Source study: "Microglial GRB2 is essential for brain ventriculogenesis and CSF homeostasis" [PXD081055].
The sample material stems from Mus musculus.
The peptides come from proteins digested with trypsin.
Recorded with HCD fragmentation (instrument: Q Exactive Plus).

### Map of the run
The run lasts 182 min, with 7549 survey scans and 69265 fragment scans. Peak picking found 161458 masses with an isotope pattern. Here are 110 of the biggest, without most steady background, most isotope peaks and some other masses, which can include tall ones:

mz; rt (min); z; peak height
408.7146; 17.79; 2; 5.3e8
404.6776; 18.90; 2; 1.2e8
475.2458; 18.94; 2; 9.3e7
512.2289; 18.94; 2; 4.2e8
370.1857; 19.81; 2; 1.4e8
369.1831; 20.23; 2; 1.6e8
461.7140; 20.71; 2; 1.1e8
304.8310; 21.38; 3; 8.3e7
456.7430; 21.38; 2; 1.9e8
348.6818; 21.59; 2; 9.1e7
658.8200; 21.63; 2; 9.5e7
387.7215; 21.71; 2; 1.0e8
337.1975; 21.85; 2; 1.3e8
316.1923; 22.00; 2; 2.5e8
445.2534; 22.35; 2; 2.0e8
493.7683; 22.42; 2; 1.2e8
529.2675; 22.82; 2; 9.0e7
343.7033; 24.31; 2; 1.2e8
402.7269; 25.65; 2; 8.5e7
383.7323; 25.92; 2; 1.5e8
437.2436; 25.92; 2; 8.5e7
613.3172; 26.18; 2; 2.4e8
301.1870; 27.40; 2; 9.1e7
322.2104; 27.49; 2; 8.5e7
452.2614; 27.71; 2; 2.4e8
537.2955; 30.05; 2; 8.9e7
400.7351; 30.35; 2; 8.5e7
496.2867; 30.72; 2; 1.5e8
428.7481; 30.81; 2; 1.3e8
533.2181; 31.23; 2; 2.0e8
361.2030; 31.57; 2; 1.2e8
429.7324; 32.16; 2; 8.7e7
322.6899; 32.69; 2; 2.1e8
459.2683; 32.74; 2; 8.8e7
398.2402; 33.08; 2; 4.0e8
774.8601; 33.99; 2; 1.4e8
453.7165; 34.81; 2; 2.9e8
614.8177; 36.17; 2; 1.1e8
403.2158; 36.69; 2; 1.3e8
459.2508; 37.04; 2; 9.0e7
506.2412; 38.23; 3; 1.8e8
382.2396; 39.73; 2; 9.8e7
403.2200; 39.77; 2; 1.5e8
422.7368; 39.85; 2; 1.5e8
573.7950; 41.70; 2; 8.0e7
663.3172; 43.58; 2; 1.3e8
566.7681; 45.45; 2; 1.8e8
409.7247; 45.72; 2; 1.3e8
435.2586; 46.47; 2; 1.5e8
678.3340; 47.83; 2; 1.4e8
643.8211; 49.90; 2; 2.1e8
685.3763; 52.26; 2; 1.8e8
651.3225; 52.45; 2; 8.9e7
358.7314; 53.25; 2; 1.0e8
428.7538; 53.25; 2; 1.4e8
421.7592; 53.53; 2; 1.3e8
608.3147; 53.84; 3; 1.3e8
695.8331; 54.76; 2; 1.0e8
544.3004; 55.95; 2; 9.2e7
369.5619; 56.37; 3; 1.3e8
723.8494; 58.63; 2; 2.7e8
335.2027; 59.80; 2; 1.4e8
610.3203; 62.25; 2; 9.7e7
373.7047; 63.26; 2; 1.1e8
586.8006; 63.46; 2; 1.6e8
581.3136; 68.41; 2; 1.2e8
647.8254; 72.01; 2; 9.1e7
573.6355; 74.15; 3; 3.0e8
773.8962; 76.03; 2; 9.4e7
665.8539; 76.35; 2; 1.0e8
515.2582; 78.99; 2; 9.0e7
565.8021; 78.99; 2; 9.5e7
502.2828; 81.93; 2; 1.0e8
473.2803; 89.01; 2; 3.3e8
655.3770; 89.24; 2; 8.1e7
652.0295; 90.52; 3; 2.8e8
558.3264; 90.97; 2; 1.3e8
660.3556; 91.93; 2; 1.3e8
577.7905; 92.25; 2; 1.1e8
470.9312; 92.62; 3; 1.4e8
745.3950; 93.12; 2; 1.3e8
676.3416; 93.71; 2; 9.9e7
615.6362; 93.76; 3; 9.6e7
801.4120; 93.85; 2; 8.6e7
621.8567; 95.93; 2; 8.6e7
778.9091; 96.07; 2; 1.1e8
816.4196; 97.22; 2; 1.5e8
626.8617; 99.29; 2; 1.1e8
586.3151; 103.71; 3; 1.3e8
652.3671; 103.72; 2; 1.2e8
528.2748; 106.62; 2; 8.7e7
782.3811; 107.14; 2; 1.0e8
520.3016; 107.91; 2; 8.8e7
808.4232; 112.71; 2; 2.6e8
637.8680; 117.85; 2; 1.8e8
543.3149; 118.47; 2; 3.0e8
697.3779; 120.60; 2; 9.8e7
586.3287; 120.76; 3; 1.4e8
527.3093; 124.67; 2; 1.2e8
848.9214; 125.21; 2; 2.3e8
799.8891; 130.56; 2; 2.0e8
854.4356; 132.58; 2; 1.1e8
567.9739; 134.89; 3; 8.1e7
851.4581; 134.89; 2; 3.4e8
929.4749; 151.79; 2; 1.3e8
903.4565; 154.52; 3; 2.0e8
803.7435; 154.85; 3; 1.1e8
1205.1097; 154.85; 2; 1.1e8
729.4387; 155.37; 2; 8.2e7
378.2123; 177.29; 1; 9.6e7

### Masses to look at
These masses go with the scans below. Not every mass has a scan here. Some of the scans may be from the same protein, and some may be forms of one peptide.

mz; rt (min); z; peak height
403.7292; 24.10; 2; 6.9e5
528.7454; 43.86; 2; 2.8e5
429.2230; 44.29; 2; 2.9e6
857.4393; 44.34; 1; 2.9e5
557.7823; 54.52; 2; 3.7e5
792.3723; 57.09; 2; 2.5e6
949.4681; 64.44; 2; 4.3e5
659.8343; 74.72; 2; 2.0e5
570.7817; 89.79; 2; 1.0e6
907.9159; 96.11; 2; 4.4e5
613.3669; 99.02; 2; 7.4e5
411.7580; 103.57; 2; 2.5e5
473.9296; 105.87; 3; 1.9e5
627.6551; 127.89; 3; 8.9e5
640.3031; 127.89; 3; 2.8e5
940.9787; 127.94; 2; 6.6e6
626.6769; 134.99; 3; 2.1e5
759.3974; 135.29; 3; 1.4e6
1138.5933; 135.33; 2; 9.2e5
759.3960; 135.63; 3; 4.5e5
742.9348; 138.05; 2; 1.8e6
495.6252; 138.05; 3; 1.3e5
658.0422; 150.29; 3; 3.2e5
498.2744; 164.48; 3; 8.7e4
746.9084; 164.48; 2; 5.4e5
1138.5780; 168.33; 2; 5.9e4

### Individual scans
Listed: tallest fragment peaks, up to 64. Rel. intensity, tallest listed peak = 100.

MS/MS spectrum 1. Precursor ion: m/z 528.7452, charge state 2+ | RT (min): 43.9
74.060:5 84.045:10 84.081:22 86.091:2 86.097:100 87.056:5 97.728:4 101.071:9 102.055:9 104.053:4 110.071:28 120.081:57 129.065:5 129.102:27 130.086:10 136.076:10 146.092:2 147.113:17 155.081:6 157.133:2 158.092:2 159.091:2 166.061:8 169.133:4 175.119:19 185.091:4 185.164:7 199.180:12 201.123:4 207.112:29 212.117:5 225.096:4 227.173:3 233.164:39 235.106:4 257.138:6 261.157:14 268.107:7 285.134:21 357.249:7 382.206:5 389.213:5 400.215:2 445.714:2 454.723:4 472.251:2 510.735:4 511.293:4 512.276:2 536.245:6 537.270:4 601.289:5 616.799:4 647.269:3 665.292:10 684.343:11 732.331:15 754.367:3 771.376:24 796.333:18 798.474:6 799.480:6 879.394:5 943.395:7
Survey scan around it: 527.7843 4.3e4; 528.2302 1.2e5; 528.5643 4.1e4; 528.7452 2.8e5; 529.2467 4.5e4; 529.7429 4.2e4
Peak annotations: y1 +K at 147.113 | y3 +NQ at 389.213 | y4 +M[+15.9949] at 536.245 | y5 +E at 665.292 | y6 +M at 796.333 | y7 +F at 943.395 | b2 +LF at 261.157 | y1-H2O at 129.102 | y1-NH3 at 130.086 | y4-CH4SO at 472.251 | y5-CH4SO at 601.289 | y5-H2O at 647.269 | y6-CH4SO at 732.331 | y7-CH4SO at 879.394 | a2 at 233.164 | imm E-H2O at 84.045 | imm K-NH3 at 84.081 | imm L/I at 86.097 | imm N at 87.056 | imm Q at 101.071 | imm E at 102.055 | imm M at 104.053 | imm F at 120.081
Assignment: LFMEM[+15.9949]NQK (confidence 0.99)
Source protein: Serine/threonine-protein phosphatase 2A 56 kDa regulatory subunit (Ppp2r5d, Q7TNL5)

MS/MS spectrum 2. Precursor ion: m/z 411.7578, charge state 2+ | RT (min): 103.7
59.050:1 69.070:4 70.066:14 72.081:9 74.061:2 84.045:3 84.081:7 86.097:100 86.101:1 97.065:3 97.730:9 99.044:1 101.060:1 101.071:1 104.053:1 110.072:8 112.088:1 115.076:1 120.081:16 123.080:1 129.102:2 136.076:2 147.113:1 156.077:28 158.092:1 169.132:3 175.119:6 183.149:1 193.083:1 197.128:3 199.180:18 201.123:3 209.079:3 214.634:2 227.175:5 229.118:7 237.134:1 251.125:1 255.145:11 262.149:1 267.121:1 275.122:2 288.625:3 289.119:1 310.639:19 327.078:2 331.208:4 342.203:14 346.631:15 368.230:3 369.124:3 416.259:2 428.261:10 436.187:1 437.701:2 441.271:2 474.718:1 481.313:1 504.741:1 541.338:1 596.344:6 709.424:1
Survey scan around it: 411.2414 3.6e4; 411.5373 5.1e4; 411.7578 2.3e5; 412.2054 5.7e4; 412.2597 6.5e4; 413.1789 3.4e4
Peak annotations: y1 +H at 156.077 | y2 +V at 255.145 | y3 +L at 368.230 | y4 +L at 481.313 | y5 +D at 596.344 | y6 +L at 709.424 | b2 +IL at 227.175 | b3 +D at 342.203 | y2-H2O at 237.134 | a2 at 199.180 | internal LD-CO at 201.123 | internal LD at 229.118 | internal DLLV at 441.271 | imm V at 72.081 | imm L/I at 86.097 | imm H at 110.072
Assignment: ILDLLVH (confidence 0.95)
Source protein: Calcium-transporting ATPase (Atp2b3, Q0VF55)

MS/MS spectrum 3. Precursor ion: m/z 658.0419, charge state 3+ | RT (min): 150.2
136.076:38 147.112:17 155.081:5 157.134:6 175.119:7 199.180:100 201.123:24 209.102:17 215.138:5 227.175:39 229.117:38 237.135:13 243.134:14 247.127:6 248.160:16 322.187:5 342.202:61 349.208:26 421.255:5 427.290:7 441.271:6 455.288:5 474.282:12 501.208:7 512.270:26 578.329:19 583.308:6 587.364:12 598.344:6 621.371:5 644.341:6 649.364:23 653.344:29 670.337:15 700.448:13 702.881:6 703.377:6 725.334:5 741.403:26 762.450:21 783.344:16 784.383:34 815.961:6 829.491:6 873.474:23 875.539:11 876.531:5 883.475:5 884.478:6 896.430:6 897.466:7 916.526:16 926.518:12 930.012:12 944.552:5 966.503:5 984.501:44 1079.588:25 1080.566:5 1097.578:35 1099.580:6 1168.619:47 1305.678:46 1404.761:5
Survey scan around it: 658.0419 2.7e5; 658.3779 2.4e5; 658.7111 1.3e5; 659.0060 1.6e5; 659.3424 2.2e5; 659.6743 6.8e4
Against scan 2, the neutral mass is about 1149.60 Da heavier. The peaks in common include scan 2's b2 and b3. Shifted by that mass: that scan's y1 to 1305.678 (y12 here).
Peak annotations: y1 +K at 147.112 | y2 +T at 248.160 | y3 +T at 349.208 | y4 +Y at 512.270 | y5 +A at 583.308 | y6 +S at 670.337 | y7 +N at 784.383 | y8 +I at 897.466 | y9 +S at 984.501 | y10 +I at 1097.578 | y11 +A at 1168.619 | y12 +H at 1305.678 | y12 2+ at 653.344 | y13 2+ +V at 702.881 | y15 2+ +LL at 815.961 | y16 2+ +D at 873.474 | y17 2+ +L at 930.012 | b2 +IL at 227.175 | b3 +D at 342.202 | b4 +L at 455.288 | b8 at 875.539 | y10-NH3 at 1080.566 | y12-H2O 2+ at 644.341 | a2 at 199.180 | a4 at 427.290 | internal IS at 201.123 | internal HA at 209.102 | internal LD at 229.117 | internal VH at 237.135 | internal HAI at 322.187 | internal LVHA at 421.255 | internal DLLV at 441.271 | imm Y at 136.076 | y13 2+ isotope at 703.377
Assignment: ILDLLVHAISINSAYTTK (confidence 0.99)
Source protein: Calcium-transporting ATPase (Atp2b3, Q0VF55)

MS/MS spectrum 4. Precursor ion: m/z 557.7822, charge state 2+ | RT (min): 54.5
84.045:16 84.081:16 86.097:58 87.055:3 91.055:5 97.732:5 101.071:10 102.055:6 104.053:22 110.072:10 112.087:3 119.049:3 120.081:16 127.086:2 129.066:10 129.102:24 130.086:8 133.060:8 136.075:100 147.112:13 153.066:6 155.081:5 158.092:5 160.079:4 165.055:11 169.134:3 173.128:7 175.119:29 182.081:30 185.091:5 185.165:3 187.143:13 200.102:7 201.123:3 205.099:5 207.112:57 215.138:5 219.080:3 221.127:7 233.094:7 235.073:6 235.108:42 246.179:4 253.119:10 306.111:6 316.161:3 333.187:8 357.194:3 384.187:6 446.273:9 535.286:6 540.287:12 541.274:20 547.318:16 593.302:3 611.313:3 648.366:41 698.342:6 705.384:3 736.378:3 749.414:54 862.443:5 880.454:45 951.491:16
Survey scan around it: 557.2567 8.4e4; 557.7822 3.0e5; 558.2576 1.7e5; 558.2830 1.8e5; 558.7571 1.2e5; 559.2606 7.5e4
Peak annotations: y1 +R at 175.119 | y3 +SA at 333.187 | y4 +L at 446.273 | y5 +T at 547.318 | y6 +T at 648.366 | y7 +T at 749.414 | y8 +M at 880.454 | y9 +A at 951.491 | b2 +YA at 235.108 | y1-NH3 at 158.092 | y3-NH3 at 316.161 | y8-H2O at 862.443 | a2 at 207.112 | internal LS-CO at 173.128 | internal TL-CO at 187.143 | internal LS at 201.123 | internal MT-CO at 205.099 | internal TL at 215.138 | internal MT at 233.094 | imm L/I at 86.097 | imm M at 104.053 | imm R-NH3 at 112.087 | imm Y at 136.075
Assignment: YAMTTTLSAR (confidence 0.99)
Source protein: MYG1 exonuclease (Myg1, Q9JK81)

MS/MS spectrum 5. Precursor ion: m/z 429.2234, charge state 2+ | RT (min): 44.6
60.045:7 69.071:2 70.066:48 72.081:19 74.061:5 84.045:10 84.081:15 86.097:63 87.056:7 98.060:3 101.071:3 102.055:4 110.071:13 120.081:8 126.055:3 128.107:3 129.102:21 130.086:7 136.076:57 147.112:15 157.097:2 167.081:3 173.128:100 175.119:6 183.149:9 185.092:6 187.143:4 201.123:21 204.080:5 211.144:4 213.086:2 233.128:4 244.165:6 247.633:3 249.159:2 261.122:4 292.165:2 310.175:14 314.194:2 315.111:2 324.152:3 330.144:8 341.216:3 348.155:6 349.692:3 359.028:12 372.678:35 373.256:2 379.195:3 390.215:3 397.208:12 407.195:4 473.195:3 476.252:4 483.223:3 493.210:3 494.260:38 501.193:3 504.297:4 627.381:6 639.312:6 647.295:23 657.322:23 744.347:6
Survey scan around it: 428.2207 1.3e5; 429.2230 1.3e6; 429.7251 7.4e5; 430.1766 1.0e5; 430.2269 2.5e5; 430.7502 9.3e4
Peak annotations: y1 +K at 147.112 | y2 +Y at 310.175 | y3 +S at 397.208 | y4 +P at 494.260 | y4 2+ at 247.633 | y5 +Y at 657.322 | b2 +SL at 201.123 | y1-H2O at 129.102 | y1-NH3 at 130.086 | y2-H2O at 292.165 | y3-H2O at 379.195 | y4-H2O at 476.252 | y5-H2O at 639.312 | a1 at 60.045 | a2 at 173.128 | internal PS-CO at 157.097 | internal PS-H2O at 167.081 | internal PS at 185.092 | internal YP-CO at 233.128 | internal YP at 261.122 | internal YPS-H2O at 330.144 | internal YPS at 348.155 | imm P at 70.066 | imm K-NH3 at 84.081 | imm L/I at 86.097 | imm Y at 136.076
Assignment: SLYPSYK (confidence 0.99)
Source protein: Guanine deaminase (Gda, Q9R111)

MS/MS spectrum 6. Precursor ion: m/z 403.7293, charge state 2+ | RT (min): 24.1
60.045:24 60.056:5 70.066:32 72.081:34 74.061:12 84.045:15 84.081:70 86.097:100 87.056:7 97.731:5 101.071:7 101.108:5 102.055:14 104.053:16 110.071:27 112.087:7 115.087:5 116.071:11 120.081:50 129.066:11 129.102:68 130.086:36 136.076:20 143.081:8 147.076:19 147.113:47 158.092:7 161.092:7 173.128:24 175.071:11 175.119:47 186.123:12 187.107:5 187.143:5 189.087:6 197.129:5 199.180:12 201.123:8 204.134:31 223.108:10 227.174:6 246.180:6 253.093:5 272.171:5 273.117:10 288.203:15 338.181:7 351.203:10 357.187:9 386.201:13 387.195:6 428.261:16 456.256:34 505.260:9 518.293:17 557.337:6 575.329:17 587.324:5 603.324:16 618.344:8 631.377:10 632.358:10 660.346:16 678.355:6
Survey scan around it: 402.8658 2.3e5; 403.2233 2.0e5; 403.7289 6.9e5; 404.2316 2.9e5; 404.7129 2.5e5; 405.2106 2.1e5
Peak annotations: y1 +K at 147.113 | y2 +G at 204.134 | y3 +F at 351.203 | b3 +REA at 357.187 | b4 +V at 456.256 | b5 +F at 603.324 | b6 +G at 660.346 | y1-H2O at 129.102 | y1-NH3 at 130.086 | y2-H2O at 186.123 | y2-NH3 at 187.107 | a4 at 428.261 | a5 at 575.329 | imm V at 72.081 | imm E-H2O at 84.045 | imm K-NH3 at 84.081 | imm K at 101.108 | imm E at 102.055 | imm R-NH3 at 112.087 | imm F at 120.081
Assignment: REAVFGK (confidence 0.98)
Source protein: Plasma membrane calcium-transporting ATPase 1 (Atp2b1, G5E829)

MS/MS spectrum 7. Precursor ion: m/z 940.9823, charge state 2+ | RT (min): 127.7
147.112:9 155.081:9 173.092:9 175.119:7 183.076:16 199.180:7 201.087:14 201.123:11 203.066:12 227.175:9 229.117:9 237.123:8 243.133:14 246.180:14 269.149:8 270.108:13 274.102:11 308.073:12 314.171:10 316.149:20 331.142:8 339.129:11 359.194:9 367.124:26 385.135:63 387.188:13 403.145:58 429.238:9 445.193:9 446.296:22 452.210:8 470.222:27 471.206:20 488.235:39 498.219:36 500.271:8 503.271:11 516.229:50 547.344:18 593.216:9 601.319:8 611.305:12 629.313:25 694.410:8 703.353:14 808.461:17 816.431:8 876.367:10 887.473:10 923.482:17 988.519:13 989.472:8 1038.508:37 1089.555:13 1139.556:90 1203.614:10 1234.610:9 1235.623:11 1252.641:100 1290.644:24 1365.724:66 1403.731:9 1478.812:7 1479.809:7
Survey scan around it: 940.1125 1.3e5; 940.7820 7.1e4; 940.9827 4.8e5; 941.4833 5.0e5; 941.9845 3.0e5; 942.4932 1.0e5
Peak annotations: y1 +K at 147.112 | y2 +V at 246.180 | y4 +SI at 446.296 | y5 +T at 547.344 | y6 +F at 694.410 | y7 +N at 808.461 | y8 +D at 923.482 | y9 +D at 1038.508 | y10 +T at 1139.556 | y11 +L at 1252.641 | y12 +I at 1365.724 | y13 +I at 1478.812 | b2 +EA at 201.087 | b4 +SD at 403.145 | b5 +I at 516.229 | b6 +I at 629.313 | y11-NH3 at 1235.623 | b2-H2O at 183.076 | b3-H2O at 270.108 | b4-H2O at 385.135 | b5-H2O at 498.219 | b6-H2O at 611.305 | a2 at 173.092 | a5 at 488.235 | a6 at 601.319 | internal II-CO at 199.180 | internal SI at 201.123 | internal SD at 203.066 | internal II at 227.175 | internal DI at 229.117 | internal ASD at 274.102 | internal SDI at 316.149 | internal ASDI at 387.188 | internal LTDD at 445.193 | y13 isotope at 1479.809
Assignment: EASDIILTDDNFTSIVK (confidence 0.99)
Source protein: Plasma membrane calcium-transporting ATPase 1 (Atp2b1, G5E829) (or a close relative)

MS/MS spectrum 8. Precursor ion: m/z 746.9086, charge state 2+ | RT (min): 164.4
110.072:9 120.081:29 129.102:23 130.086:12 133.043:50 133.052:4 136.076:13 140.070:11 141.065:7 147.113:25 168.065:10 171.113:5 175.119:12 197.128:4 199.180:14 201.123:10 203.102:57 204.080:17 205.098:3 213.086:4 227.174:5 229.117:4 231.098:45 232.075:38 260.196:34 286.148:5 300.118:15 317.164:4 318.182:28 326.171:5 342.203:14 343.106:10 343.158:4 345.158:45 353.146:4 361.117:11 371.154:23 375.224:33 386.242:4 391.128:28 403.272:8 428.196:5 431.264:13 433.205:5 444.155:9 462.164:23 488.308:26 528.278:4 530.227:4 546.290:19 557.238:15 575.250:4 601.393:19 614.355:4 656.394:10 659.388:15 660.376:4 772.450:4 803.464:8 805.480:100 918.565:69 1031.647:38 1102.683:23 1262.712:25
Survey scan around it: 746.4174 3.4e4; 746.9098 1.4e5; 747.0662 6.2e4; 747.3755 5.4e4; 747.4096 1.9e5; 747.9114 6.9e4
Peak annotations: y1 +K at 147.113 | y2 +L at 260.196 | y3 +D at 375.224 | y4 +L at 488.308 | y5 +L at 601.393 | y7 +GF at 805.480 | y8 +L at 918.565 | y9 +L at 1031.647 | y10 +A at 1102.683 | y11 +C[+57.0215] at 1262.712 | b2 +TE at 231.098 | b3 +C[+57.0215] at 391.128 | b4 +A at 462.164 | b5 +L at 575.250 | y1-H2O at 129.102 | y1-NH3 at 130.086 | b2-H2O at 213.086 | b4-H2O at 444.155 | b5-H2O at 557.238 | a2 at 203.102 | internal LG at 171.113 | internal LL-CO at 199.180 | internal LD-CO at 201.123 | internal C[+57.0215]A-CO at 204.080 | internal GF at 205.098 | internal LL at 227.174 | internal LD at 229.117 | internal C[+57.0215]A at 232.075 | internal LGF at 318.182 | internal LLD at 342.203 | internal EC[+57.0215]A-H2O at 343.106 | internal C[+57.0215]AL at 345.158 | internal EC[+57.0215]A at 361.117 | internal LLGF at 431.264 | imm F at 120.081 | imm C(cam) at 133.043
Assignment: TEC[+57.0215]ALLGFLLDLK (confidence 0.99)
Source protein: Plasma membrane calcium-transporting ATPase 1 (Atp2b1, G5E829)

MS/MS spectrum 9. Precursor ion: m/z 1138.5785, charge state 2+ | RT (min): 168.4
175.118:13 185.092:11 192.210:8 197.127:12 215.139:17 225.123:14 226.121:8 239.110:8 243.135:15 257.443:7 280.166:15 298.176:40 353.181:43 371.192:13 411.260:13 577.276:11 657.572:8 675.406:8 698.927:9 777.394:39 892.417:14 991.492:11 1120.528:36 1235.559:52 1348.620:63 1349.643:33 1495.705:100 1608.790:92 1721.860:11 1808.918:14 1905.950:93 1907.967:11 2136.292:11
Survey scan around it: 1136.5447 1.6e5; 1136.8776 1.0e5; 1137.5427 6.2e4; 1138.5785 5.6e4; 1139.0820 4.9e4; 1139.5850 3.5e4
Peak annotations: y1 +R at 175.118 | y4 +LC[+57.0215]E at 577.276 | y6 +SL at 777.394 | y7 +D at 892.417 | y8 +V at 991.492 | y9 +E at 1120.528 | y10 +D at 1235.559 | y11 +I at 1348.620 | y12 +F at 1495.705 | y13 +I at 1608.790 | y14 +I at 1721.860 | y15 +S at 1808.918 | y16 +P at 1905.950 | b2 +EL at 243.135 | b3 +Q at 371.192 | b2-H2O at 225.123 | b3-H2O at 353.181 | a2 at 215.139 | internal PS at 185.092 | internal PSI-H2O at 280.166 | internal PSI at 298.176 | internal PSII at 411.260
Assignment: ELQPSIIFIDEVDSLLC[+57.0215]ER (confidence 0.99)
Source protein: Spastin (Spast, Q9QYY8)

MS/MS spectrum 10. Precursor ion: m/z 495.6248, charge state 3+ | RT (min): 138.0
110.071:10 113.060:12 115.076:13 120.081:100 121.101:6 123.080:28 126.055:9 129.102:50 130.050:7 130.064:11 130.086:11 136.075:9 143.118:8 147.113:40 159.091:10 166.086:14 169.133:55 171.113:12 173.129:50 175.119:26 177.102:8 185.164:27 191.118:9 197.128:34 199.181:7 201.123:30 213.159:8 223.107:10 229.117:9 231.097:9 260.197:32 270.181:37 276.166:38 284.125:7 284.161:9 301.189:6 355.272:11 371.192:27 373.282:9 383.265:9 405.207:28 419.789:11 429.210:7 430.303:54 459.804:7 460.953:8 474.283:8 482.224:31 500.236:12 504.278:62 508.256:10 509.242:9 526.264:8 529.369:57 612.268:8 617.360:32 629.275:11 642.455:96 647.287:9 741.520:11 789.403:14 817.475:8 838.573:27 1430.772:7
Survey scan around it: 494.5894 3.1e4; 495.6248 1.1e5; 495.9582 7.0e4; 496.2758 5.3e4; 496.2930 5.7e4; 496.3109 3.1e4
Peak annotations: y1 +K at 147.113 | y2 +L at 260.197 | y3 +L at 373.282 | y4 +G at 430.303 | y5 +V at 529.369 | y6 +I at 642.455 | y7 +V at 741.520 | y8 +P at 838.573 | y8 2+ at 419.789 | b6 at 647.287 | y1-H2O at 129.102 | y1-NH3 at 130.086 | y3-H2O at 355.272 | b5-H2O at 500.236 | b6-H2O at 629.275 | internal IVG at 270.181 | internal IVGL at 383.265
Assignment: ESSLTEPVIVGLLK (confidence 0.99)
Source protein: Serine/threonine-protein phosphatase 2A 56 kDa regulatory subunit (Ppp2r5d, Q7TNL5)

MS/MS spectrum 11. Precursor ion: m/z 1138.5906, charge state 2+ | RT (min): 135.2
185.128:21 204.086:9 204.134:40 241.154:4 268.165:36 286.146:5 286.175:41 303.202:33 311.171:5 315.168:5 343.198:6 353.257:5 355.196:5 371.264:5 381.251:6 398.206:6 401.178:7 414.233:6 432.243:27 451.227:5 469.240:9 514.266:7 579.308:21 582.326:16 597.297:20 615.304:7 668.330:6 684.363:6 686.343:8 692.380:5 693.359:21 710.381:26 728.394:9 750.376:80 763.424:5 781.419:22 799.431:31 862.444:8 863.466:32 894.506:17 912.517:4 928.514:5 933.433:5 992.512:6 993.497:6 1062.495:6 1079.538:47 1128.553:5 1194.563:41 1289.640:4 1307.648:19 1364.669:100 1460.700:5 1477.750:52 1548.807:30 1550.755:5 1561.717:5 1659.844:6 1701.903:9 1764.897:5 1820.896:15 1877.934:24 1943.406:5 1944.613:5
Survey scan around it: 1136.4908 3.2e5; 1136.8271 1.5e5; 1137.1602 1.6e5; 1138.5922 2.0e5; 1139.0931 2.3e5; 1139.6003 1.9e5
Peak annotations: y2 +GK at 204.134 | y3 +V at 303.202 | y4 +E at 432.243 | y5 +F at 579.308 | y6 +N at 693.359 | y7 +G at 750.376 | y8 +I at 863.466 | y9 +E at 992.512 | y10 +S at 1079.538 | y11 +D at 1194.563 | y12 +L at 1307.648 | y13 +G at 1364.669 | y14 +L at 1477.750 | y15 +A at 1548.807 | y18 +GSQ at 1820.896 | y19 +G at 1877.934 | b2 +LA at 185.128 | b3 +T at 286.175 | b8 at 728.394 | b9 +A at 799.431 | b10 +L at 912.517 | y4-H2O at 414.233 | y10-NH3 at 1062.495 | y12-H2O at 1289.640 | y14-NH3 at 1460.700 | y16-NH3 at 1659.844 | b3-H2O at 268.165 | b4-H2O at 381.251 | b7-H2O at 582.326 | b8-H2O at 710.381 | b9-H2O at 781.419 | b10-H2O at 894.506 | internal LGGS at 315.168 | internal ATLG at 343.198
Assignment: LATLGGSQALGLDSEIGNFEVGK (confidence 0.99)
Source protein: Guanine deaminase (Gda, Q9R111)

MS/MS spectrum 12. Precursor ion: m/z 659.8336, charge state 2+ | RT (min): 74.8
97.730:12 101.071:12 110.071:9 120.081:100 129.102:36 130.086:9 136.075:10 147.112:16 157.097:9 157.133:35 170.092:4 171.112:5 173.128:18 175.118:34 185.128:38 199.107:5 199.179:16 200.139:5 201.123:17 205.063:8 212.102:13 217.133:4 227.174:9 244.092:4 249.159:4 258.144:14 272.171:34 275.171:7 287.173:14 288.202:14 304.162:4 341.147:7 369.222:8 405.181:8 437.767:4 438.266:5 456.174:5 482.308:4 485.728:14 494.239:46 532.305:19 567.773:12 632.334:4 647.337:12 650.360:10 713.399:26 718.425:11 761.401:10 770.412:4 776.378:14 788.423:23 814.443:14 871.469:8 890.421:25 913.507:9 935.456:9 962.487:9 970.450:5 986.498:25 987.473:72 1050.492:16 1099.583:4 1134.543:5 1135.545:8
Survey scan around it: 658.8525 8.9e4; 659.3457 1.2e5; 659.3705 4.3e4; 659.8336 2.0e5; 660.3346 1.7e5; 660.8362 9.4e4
Peak annotations: y1 +K at 147.112 | y2 +Q at 275.171 | y5 +GSL at 532.305 | y6 +D at 647.337 | y7 +E at 776.378 | y8 +N at 890.421 | y9 +P at 987.473 | y9 2+ at 494.239 | y10 +F at 1134.543 | y10 2+ at 567.773 | b2 +AL at 185.128 | y1-H2O at 129.102 | y1-NH3 at 130.086 | y2-NH3 at 258.144 | y9-NH3 at 970.450 | y9-NH3 2+ at 485.728 | a2 at 157.133 | internal SL-CO at 173.128 | internal SL at 201.123 | internal PN at 212.102 | internal NE at 244.092 | internal PNE at 341.147 | internal PNED at 456.174 | imm Q at 101.071 | imm F at 120.081
Assignment: ALFPNEDGSLQK (confidence 0.99)
Source protein: Heme-binding protein 1 (Hebp1, Q9R257)

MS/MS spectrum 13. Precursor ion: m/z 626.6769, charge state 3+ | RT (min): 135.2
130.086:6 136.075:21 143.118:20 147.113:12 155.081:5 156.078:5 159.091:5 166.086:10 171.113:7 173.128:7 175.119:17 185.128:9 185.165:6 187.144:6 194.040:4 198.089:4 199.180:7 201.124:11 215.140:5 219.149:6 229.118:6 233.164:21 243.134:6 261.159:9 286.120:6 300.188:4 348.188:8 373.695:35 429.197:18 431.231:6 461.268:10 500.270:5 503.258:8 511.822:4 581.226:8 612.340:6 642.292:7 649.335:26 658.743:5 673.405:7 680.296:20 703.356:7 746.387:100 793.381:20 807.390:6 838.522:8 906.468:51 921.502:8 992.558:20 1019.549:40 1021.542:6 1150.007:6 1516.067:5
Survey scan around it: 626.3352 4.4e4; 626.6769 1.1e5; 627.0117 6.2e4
Peak annotations: y1 +K at 147.113 | y4 +GSG at 348.188 | y5 +L at 461.268 | y7 +GM at 649.335 | y8 +P at 746.387 | y8 2+ at 373.695 | b7 at 680.296 | b8 +I at 793.381 | b9 +L at 906.468 | b10 +L at 1019.549 | y1-NH3 at 130.086 | y4-NH3 2+ at 166.086 | internal LG-CO at 143.118 | internal PG at 155.081 | internal LG at 171.113 | internal AI at 185.128 | internal PGM at 286.120
Assignment: VGEGEHAILLLPGMLGSGK (confidence 0.99)
Source protein: Serine hydrolase BPHL (Bphl, Q8R164)

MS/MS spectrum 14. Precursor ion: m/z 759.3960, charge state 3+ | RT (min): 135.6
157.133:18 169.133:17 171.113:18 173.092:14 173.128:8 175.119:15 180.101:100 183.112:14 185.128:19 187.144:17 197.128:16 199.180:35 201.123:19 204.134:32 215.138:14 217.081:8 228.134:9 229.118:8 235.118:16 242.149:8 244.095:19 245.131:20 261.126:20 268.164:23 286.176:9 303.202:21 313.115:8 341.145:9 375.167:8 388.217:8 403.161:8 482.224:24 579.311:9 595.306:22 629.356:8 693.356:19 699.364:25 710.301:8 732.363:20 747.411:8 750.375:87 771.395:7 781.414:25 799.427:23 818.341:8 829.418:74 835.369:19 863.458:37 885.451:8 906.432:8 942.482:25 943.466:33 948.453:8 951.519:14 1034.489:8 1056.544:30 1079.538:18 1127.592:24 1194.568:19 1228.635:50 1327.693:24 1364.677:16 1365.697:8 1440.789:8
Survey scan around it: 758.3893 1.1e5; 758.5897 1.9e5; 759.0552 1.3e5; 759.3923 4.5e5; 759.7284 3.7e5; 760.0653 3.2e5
Same neutral mass as scan 11, at another charge and at about the same time. Shared peaks include scan 11's y3, y5, y6, y7, y8, y10, y11 and y13.
Peak annotations: y2 +GK at 204.134 | y3 +V at 303.202 | y5 +FE at 579.311 | y6 +N at 693.356 | y7 +G at 750.375 | y8 +I at 863.458 | y10 +SE at 1079.538 | y11 +D at 1194.568 | y13 +GL at 1364.677 | b2 +LA at 185.128 | b3 +T at 286.176 | b9 at 799.427 | y7-H2O at 732.363 | b3-H2O at 268.164 | b9-H2O at 781.414 | b11-H2O at 951.519 | a2 at 157.133 | internal LGG at 228.134 | internal ALG at 242.149
Assignment: LATLGGSQALGLDSEIGNFEVGK (confidence 0.99)
Source protein: Guanine deaminase (Gda, Q9R111)

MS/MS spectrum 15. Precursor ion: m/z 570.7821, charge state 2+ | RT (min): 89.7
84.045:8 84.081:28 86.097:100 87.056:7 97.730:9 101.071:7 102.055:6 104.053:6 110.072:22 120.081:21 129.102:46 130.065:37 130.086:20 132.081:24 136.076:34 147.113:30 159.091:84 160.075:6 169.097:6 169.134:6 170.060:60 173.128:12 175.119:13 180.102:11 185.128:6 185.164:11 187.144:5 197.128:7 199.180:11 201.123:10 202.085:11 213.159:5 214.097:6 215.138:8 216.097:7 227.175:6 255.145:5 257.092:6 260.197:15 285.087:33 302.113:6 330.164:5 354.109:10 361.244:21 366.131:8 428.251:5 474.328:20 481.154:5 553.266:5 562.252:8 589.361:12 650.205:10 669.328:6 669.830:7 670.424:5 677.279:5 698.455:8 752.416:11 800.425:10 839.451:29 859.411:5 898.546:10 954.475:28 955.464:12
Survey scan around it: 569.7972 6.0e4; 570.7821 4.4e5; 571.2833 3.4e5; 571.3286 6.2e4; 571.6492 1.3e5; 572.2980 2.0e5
Peak annotations: y1 +K at 147.113 | y2 +I at 260.197 | y3 +T at 361.244 | y4 +L at 474.328 | y6 +YD at 752.416 | y7 +S at 839.451 | y8 +D at 954.475 | b2 +WD at 302.113 | y1-H2O at 129.102 | y1-NH3 at 130.086 | internal LT-CO at 187.144 | internal LT-H2O at 197.128 | internal LT at 215.138 | internal DLT at 330.164 | internal DSY at 366.131 | internal DSYD at 481.154 | imm K-NH3 at 84.081 | imm L/I at 86.097 | imm Y at 136.076 | imm W at 159.091
Assignment: WDSYDLTIK (confidence 0.99)
Source protein: Protocadherin 1 (Pcdh1, F7BJK1)

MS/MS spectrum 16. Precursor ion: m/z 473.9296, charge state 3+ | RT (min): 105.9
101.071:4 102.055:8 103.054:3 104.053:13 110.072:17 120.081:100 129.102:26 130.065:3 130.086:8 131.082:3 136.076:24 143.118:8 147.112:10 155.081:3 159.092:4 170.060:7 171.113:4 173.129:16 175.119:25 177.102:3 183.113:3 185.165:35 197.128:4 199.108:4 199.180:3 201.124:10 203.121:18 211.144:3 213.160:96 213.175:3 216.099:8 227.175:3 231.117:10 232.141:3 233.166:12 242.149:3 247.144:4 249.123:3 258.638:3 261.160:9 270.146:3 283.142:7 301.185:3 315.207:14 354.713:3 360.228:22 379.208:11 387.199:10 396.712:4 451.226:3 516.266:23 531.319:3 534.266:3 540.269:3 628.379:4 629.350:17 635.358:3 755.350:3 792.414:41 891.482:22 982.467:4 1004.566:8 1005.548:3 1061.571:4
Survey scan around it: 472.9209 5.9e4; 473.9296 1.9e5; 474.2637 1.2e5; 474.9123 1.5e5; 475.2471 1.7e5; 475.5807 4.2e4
Peak annotations: y1 +R at 175.119 | y2 +G at 232.141 | y3 +F at 379.208 | y4 +H at 516.266 | y4 2+ at 258.638 | y5 +L at 629.350 | y6 +Y at 792.414 | y6 2+ at 396.712 | y7 +V at 891.482 | y8 +L at 1004.566 | b2 +LS at 201.124 | b2-H2O at 183.113 | b3-H2O at 270.146 | a2 at 173.129 | internal GL-CO at 143.118 | internal GL at 171.113 | internal LV-CO at 185.165 | internal LV at 213.160 | internal SAG at 216.099 | internal AGL at 242.149 | imm H at 110.072 | imm F at 120.081 | imm Y at 136.076
Assignment: LSSAGLVYLHFGR (confidence 0.99)
Source protein: MYG1 exonuclease (Myg1, Q9JK81)

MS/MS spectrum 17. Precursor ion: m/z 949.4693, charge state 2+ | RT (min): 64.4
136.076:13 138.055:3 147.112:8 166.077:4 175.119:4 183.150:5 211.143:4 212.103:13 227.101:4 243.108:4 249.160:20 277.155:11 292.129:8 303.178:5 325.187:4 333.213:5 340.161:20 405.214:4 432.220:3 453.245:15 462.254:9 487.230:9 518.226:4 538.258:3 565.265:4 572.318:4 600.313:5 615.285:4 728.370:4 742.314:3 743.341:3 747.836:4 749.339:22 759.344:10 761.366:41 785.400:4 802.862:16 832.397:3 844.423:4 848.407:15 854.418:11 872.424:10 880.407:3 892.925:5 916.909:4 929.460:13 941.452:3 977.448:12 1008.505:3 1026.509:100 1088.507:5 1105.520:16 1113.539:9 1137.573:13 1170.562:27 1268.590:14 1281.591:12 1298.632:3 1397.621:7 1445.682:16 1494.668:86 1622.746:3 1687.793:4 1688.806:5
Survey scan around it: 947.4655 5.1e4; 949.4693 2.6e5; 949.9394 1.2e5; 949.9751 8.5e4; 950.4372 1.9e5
Peak annotations: y1 +K at 147.112 | y3 +SV at 333.213 | y4 +E at 462.254 | y7 +PSD at 761.366 | y8 +A at 832.397 | y9 +P at 929.460 | y10 +P at 1026.509 | y11 +S at 1113.539 | y12 +G at 1170.562 | y13 +Q at 1298.632 | y14 +F at 1445.682 | y16 +NQ at 1687.793 | y17 2+ +P at 892.925 | b2 +IP at 211.143 | b3 +N at 325.187 | b4 +Q at 453.245 | b5 +F at 600.313 | b6 +Q at 728.370 | b7 +G at 785.400 | b8 +S at 872.424 | b11 +PPA at 1137.573 | y10-H2O at 1008.505 | y13-NH3 at 1281.591 | b8-H2O at 854.418 | a2 at 183.150 | a5 at 572.318 | internal PN at 212.103 | internal NQ at 243.108 | internal PNQ at 340.161 | internal PNQF at 487.230 | internal PPAPSD at 565.265 | internal PNQFQ at 615.285 | y16 isotope at 1688.806
Assignment: IPNQFQGSPPAPSDESVK (confidence 0.99)
Source protein: Heme-binding protein 1 (Hebp1, Q9R257)
Apparently also in the isolation window: LYQPEYQEVSTEEQR (2+), giving y1 at 175.119 | b2 at 277.155 | y2 at 303.178 | b3 at 405.214 | y3 at 432.220 | y6 at 749.339 | y7 at 848.407 | y8 at 977.448 | y11 at 1397.621 | y12 at 1494.668

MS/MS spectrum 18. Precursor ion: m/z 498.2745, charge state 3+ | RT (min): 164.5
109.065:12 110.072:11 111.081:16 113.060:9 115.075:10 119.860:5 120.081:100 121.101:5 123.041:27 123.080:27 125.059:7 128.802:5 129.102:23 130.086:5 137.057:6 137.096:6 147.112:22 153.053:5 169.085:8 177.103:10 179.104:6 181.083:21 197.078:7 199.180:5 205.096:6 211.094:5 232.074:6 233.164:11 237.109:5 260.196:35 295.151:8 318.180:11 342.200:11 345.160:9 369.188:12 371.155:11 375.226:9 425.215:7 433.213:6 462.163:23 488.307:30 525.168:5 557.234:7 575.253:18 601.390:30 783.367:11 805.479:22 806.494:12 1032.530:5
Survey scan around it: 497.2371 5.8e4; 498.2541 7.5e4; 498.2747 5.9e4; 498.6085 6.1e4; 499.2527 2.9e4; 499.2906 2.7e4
Same neutral mass as scan 8, at another charge and at about the same time. The peaks in common include that scan's b4, b5, y1, y2, y3, y4, y5 and y7.
Peak annotations: y1 +K at 147.112 | y2 +L at 260.196 | y3 +D at 375.226 | y4 +L at 488.307 | y5 +L at 601.390 | y7 +GF at 805.479 | b4 at 462.163 | b5 +L at 575.253 | y1-H2O at 129.102 | y1-NH3 at 130.086 | b5-H2O at 557.234 | internal GF-CO at 177.103 | internal GF at 205.096 | internal C[+57.0215]A at 232.074 | internal LGF at 318.180 | internal LLD at 342.200 | internal C[+57.0215]AL at 345.160 | imm F at 120.081
Assignment: TEC[+57.0215]ALLGFLLDLK (confidence 0.99)
Source protein: Plasma membrane calcium-transporting ATPase 1 (Atp2b1, G5E829)

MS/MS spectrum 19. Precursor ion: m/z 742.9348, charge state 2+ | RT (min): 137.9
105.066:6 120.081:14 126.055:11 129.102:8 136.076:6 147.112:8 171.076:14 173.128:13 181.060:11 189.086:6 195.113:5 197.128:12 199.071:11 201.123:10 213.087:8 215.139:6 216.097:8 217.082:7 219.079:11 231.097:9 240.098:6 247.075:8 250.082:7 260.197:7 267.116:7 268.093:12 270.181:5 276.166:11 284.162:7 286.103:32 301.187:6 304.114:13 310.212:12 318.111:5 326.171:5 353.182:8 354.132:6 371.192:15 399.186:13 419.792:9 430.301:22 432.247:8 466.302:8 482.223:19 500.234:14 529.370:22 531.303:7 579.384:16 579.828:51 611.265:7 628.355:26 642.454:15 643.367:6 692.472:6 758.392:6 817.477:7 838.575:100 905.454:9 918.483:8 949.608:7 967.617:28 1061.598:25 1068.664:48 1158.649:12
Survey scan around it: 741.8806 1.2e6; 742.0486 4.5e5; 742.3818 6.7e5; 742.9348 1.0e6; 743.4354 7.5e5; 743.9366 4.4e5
Same neutral mass as scan 10, in a different charge state and at about the same time. The peaks in common include that scan's y1, y2, y4, y5, y6, y8 and y8 2+.
Peak annotations: y1 +K at 147.112 | y2 +L at 260.197 | y4 +GL at 430.301 | y5 +V at 529.370 | y6 +I at 642.454 | y8 +PV at 838.575 | y8 2+ at 419.792 | y9 +E at 967.617 | y10 +T at 1068.664 | b2 +ES at 217.082 | b3 +S at 304.114 | y1-H2O at 129.102 | y9-H2O at 949.608 | b2-H2O at 199.071 | b3-H2O at 286.103 | b4-H2O at 399.186 | b5-H2O at 500.234 | a2 at 189.086 | internal SL-CO at 173.128 | internal PV at 197.128 | internal SL at 201.123 | internal TE-H2O at 213.087 | internal LT at 215.139 | internal TE at 231.097 | internal IVG at 270.181 | internal PVI at 310.212 | internal EPV at 326.171 | internal PVIVG at 466.302 | internal PVIVGL at 579.384
Assignment: ESSLTEPVIVGLLK (confidence 0.99)
Source protein: Serine/threonine-protein phosphatase 2A 56 kDa regulatory subunit (Ppp2r5d, Q7TNL5)

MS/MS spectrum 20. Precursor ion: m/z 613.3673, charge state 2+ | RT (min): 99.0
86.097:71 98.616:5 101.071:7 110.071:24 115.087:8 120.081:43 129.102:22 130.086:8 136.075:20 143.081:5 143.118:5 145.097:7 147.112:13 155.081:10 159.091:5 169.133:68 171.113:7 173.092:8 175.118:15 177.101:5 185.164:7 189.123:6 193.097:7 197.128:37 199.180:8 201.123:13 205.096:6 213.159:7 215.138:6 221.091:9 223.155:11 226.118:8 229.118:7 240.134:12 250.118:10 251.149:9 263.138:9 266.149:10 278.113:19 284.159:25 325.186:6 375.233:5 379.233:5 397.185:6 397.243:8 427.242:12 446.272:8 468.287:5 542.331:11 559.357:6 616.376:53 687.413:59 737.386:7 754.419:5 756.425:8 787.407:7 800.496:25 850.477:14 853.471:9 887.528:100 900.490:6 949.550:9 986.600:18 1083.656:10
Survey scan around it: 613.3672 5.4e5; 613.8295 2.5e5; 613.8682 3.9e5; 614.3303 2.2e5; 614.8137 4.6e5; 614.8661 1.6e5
Peak annotations: y1 +R at 175.118 | y3 +TV at 375.233 | y4 +A at 446.272 | y5 +L at 559.357 | y6 +G at 616.376 | y7 +A at 687.413 | y8 +L at 800.496 | y9 +S at 887.528 | y10 +V at 986.600 | y11 +P at 1083.656 | y11 2+ at 542.331 | b2 +AA at 143.081 | b3 +P at 240.134 | a2 at 115.087 | internal GL-CO at 143.118 | internal AT-CO at 145.097 | internal AT-H2O at 155.081 | internal PV-CO at 169.133 | internal GL at 171.113 | internal AT at 173.092 | internal PV at 197.128 | internal SL at 201.123 | internal PVS-H2O at 266.149 | internal PVS at 284.159 | internal PVSL at 397.243 | imm L/I at 86.097
Assignment: AAPVSLAGLATVR (confidence 0.99)
Source protein: Disabled homolog 2-interacting protein (Dab2ip, Q3UHC7)

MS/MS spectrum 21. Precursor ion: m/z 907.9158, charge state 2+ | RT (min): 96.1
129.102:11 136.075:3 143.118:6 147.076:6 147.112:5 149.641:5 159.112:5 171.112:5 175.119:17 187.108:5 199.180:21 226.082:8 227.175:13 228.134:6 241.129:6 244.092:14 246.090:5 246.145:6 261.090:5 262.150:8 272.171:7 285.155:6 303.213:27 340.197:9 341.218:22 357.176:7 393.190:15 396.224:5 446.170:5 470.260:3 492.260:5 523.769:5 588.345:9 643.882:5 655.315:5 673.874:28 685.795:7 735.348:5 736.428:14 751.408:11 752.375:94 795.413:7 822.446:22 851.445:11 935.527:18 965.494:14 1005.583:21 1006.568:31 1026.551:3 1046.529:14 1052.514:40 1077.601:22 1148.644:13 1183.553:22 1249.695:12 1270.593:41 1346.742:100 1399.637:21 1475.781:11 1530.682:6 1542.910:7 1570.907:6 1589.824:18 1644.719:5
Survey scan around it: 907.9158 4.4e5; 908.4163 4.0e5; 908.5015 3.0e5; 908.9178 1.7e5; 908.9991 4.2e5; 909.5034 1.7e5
Peak annotations: y1 +R at 175.119 | y2 +S at 262.150 | y3 +M at 393.190 | y4 +V at 492.260 | y5 +Y at 655.315 | y6 +P at 752.375 | y7 +V at 851.445 | y8 +N at 965.494 | y9 +S at 1052.514 | y10 +M at 1183.553 | y11 +S at 1270.593 | y12 +E at 1399.637 | y13 +M at 1530.682 | y15 +GG at 1644.719 | b2 +VA at 171.112 | b3 +G at 228.134 | b4 +G at 285.155 | y6-NH3 at 735.348 | a2 at 143.118 | internal GGM at 246.090 | imm Y at 136.075
Assignment: VAGGMESMSNVPYVMSR (confidence 0.99)
Source protein: Acetyl-CoA acetyltransferase, mitochondrial (Acat1, Q8QZT1)

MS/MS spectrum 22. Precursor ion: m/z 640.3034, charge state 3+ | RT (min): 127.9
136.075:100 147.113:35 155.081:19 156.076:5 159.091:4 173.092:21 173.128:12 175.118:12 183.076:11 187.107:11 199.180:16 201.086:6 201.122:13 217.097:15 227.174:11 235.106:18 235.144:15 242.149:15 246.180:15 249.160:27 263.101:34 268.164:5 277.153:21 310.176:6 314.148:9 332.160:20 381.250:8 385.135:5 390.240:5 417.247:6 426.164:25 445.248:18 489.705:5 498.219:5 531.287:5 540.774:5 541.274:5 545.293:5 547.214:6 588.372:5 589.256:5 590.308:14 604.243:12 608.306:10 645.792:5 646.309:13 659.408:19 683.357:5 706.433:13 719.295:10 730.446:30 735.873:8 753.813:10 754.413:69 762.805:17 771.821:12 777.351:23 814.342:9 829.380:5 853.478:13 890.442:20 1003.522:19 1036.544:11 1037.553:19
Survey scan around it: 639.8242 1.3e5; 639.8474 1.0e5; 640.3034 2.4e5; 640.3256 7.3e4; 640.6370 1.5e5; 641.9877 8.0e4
Peak annotations: y1 +K at 147.113 | y2 +V at 246.180 | y10 2+ at 589.256 | y11 2+ +L at 645.792 | b2 +EA at 201.086 | b2-H2O at 183.076 | b4-H2O at 385.135 | b5-H2O at 498.219 | a2 at 173.092
Assignment: EASDIILTDDNFTSIVK and a calcium ion in place of two protons (+37.947 Da), position not fixed by the fragments (confidence 0.40)
Source protein: Plasma membrane calcium-transporting ATPase 1 (Atp2b1, G5E829) (or a close relative), if the peptide is right

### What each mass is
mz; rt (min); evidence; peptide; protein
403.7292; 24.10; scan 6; REAVFGK; Atp2b1
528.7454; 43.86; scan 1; LFMEM[+15.9949]NQK; Ppp2r5d
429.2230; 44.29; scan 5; SLYPSYK; Gda
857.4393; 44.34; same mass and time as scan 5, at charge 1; SLYPSYK; Gda
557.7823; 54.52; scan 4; YAMTTTLSAR; Myg1
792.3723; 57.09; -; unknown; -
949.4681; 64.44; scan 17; IPNQFQGSPPAPSDESVK; Hebp1
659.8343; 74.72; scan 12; ALFPNEDGSLQK; Hebp1
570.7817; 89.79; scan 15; WDSYDLTIK; Pcdh1
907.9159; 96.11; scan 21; VAGGMESMSNVPYVMSR; Acat1
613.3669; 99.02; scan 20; AAPVSLAGLATVR; Dab2ip
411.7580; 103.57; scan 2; ILDLLVH; Atp2b3
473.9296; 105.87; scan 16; LSSAGLVYLHFGR; Myg1
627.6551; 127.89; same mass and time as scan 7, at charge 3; EASDIILTDDNFTSIVK; Atp2b1 (or a close relative)
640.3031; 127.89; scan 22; EASDIILTDDNFTSIVK with a calcium ion in place of two protons (+37.947 Da) (unlocalised) (only a guess); Atp2b1 (or a close relative), if the peptide is right
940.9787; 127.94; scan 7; EASDIILTDDNFTSIVK; Atp2b1 (or a close relative)
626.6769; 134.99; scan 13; VGEGEHAILLLPGMLGSGK; Bphl
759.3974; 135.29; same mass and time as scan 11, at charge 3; LATLGGSQALGLDSEIGNFEVGK; Gda
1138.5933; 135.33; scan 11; LATLGGSQALGLDSEIGNFEVGK; Gda
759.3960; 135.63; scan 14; LATLGGSQALGLDSEIGNFEVGK; Gda
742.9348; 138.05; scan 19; ESSLTEPVIVGLLK; Ppp2r5d
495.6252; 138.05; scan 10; ESSLTEPVIVGLLK; Ppp2r5d
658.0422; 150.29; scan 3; ILDLLVHAISINSAYTTK; Atp2b3
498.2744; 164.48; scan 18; TEC[+57.0215]ALLGFLLDLK; Atp2b1
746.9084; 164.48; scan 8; TEC[+57.0215]ALLGFLLDLK; Atp2b1
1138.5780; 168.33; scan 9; ELQPSIIFIDEVDSLLC[+57.0215]ER; Spast

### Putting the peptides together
- Scans 1, 10 and 19: 2 peptides of Serine/threonine-protein phosphatase 2A 56 kDa regulatory subunit (Ppp2r5d, Q7TNL5). These scans cover residues 347-360 and 465-472 of its 595 residues.
- Scans 2 and 3: 2 peptides of Calcium-transporting ATPase (Atp2b3, Q0VF55). These scans cover residues 508-525 of its 1220 residues.
- Scans 4 and 16: 2 peptides of MYG1 exonuclease (Myg1, Q9JK81). These scans cover residues 128-140 and 188-197 of its 380 residues.
- Scans 5, 11 and 14: 2 peptides of Guanine deaminase (Gda, Q9R111). These scans cover residues 253-259 and 371-393 of its 454 residues.
- Scans 6, 7, 8 and 18: 3 peptides of Plasma membrane calcium-transporting ATPase 1 (Atp2b1, G5E829). These scans cover residues 81-87, 545-557 and 824-840 of its 1220 residues. 1 of the peptides could also come from a close relative. Scan 22 may belong here too.
- Scans 12 and 17: 2 peptides of Heme-binding protein 1 (Hebp1, Q9R257). These scans cover residues 85-96 and 104-121 of its 190 residues.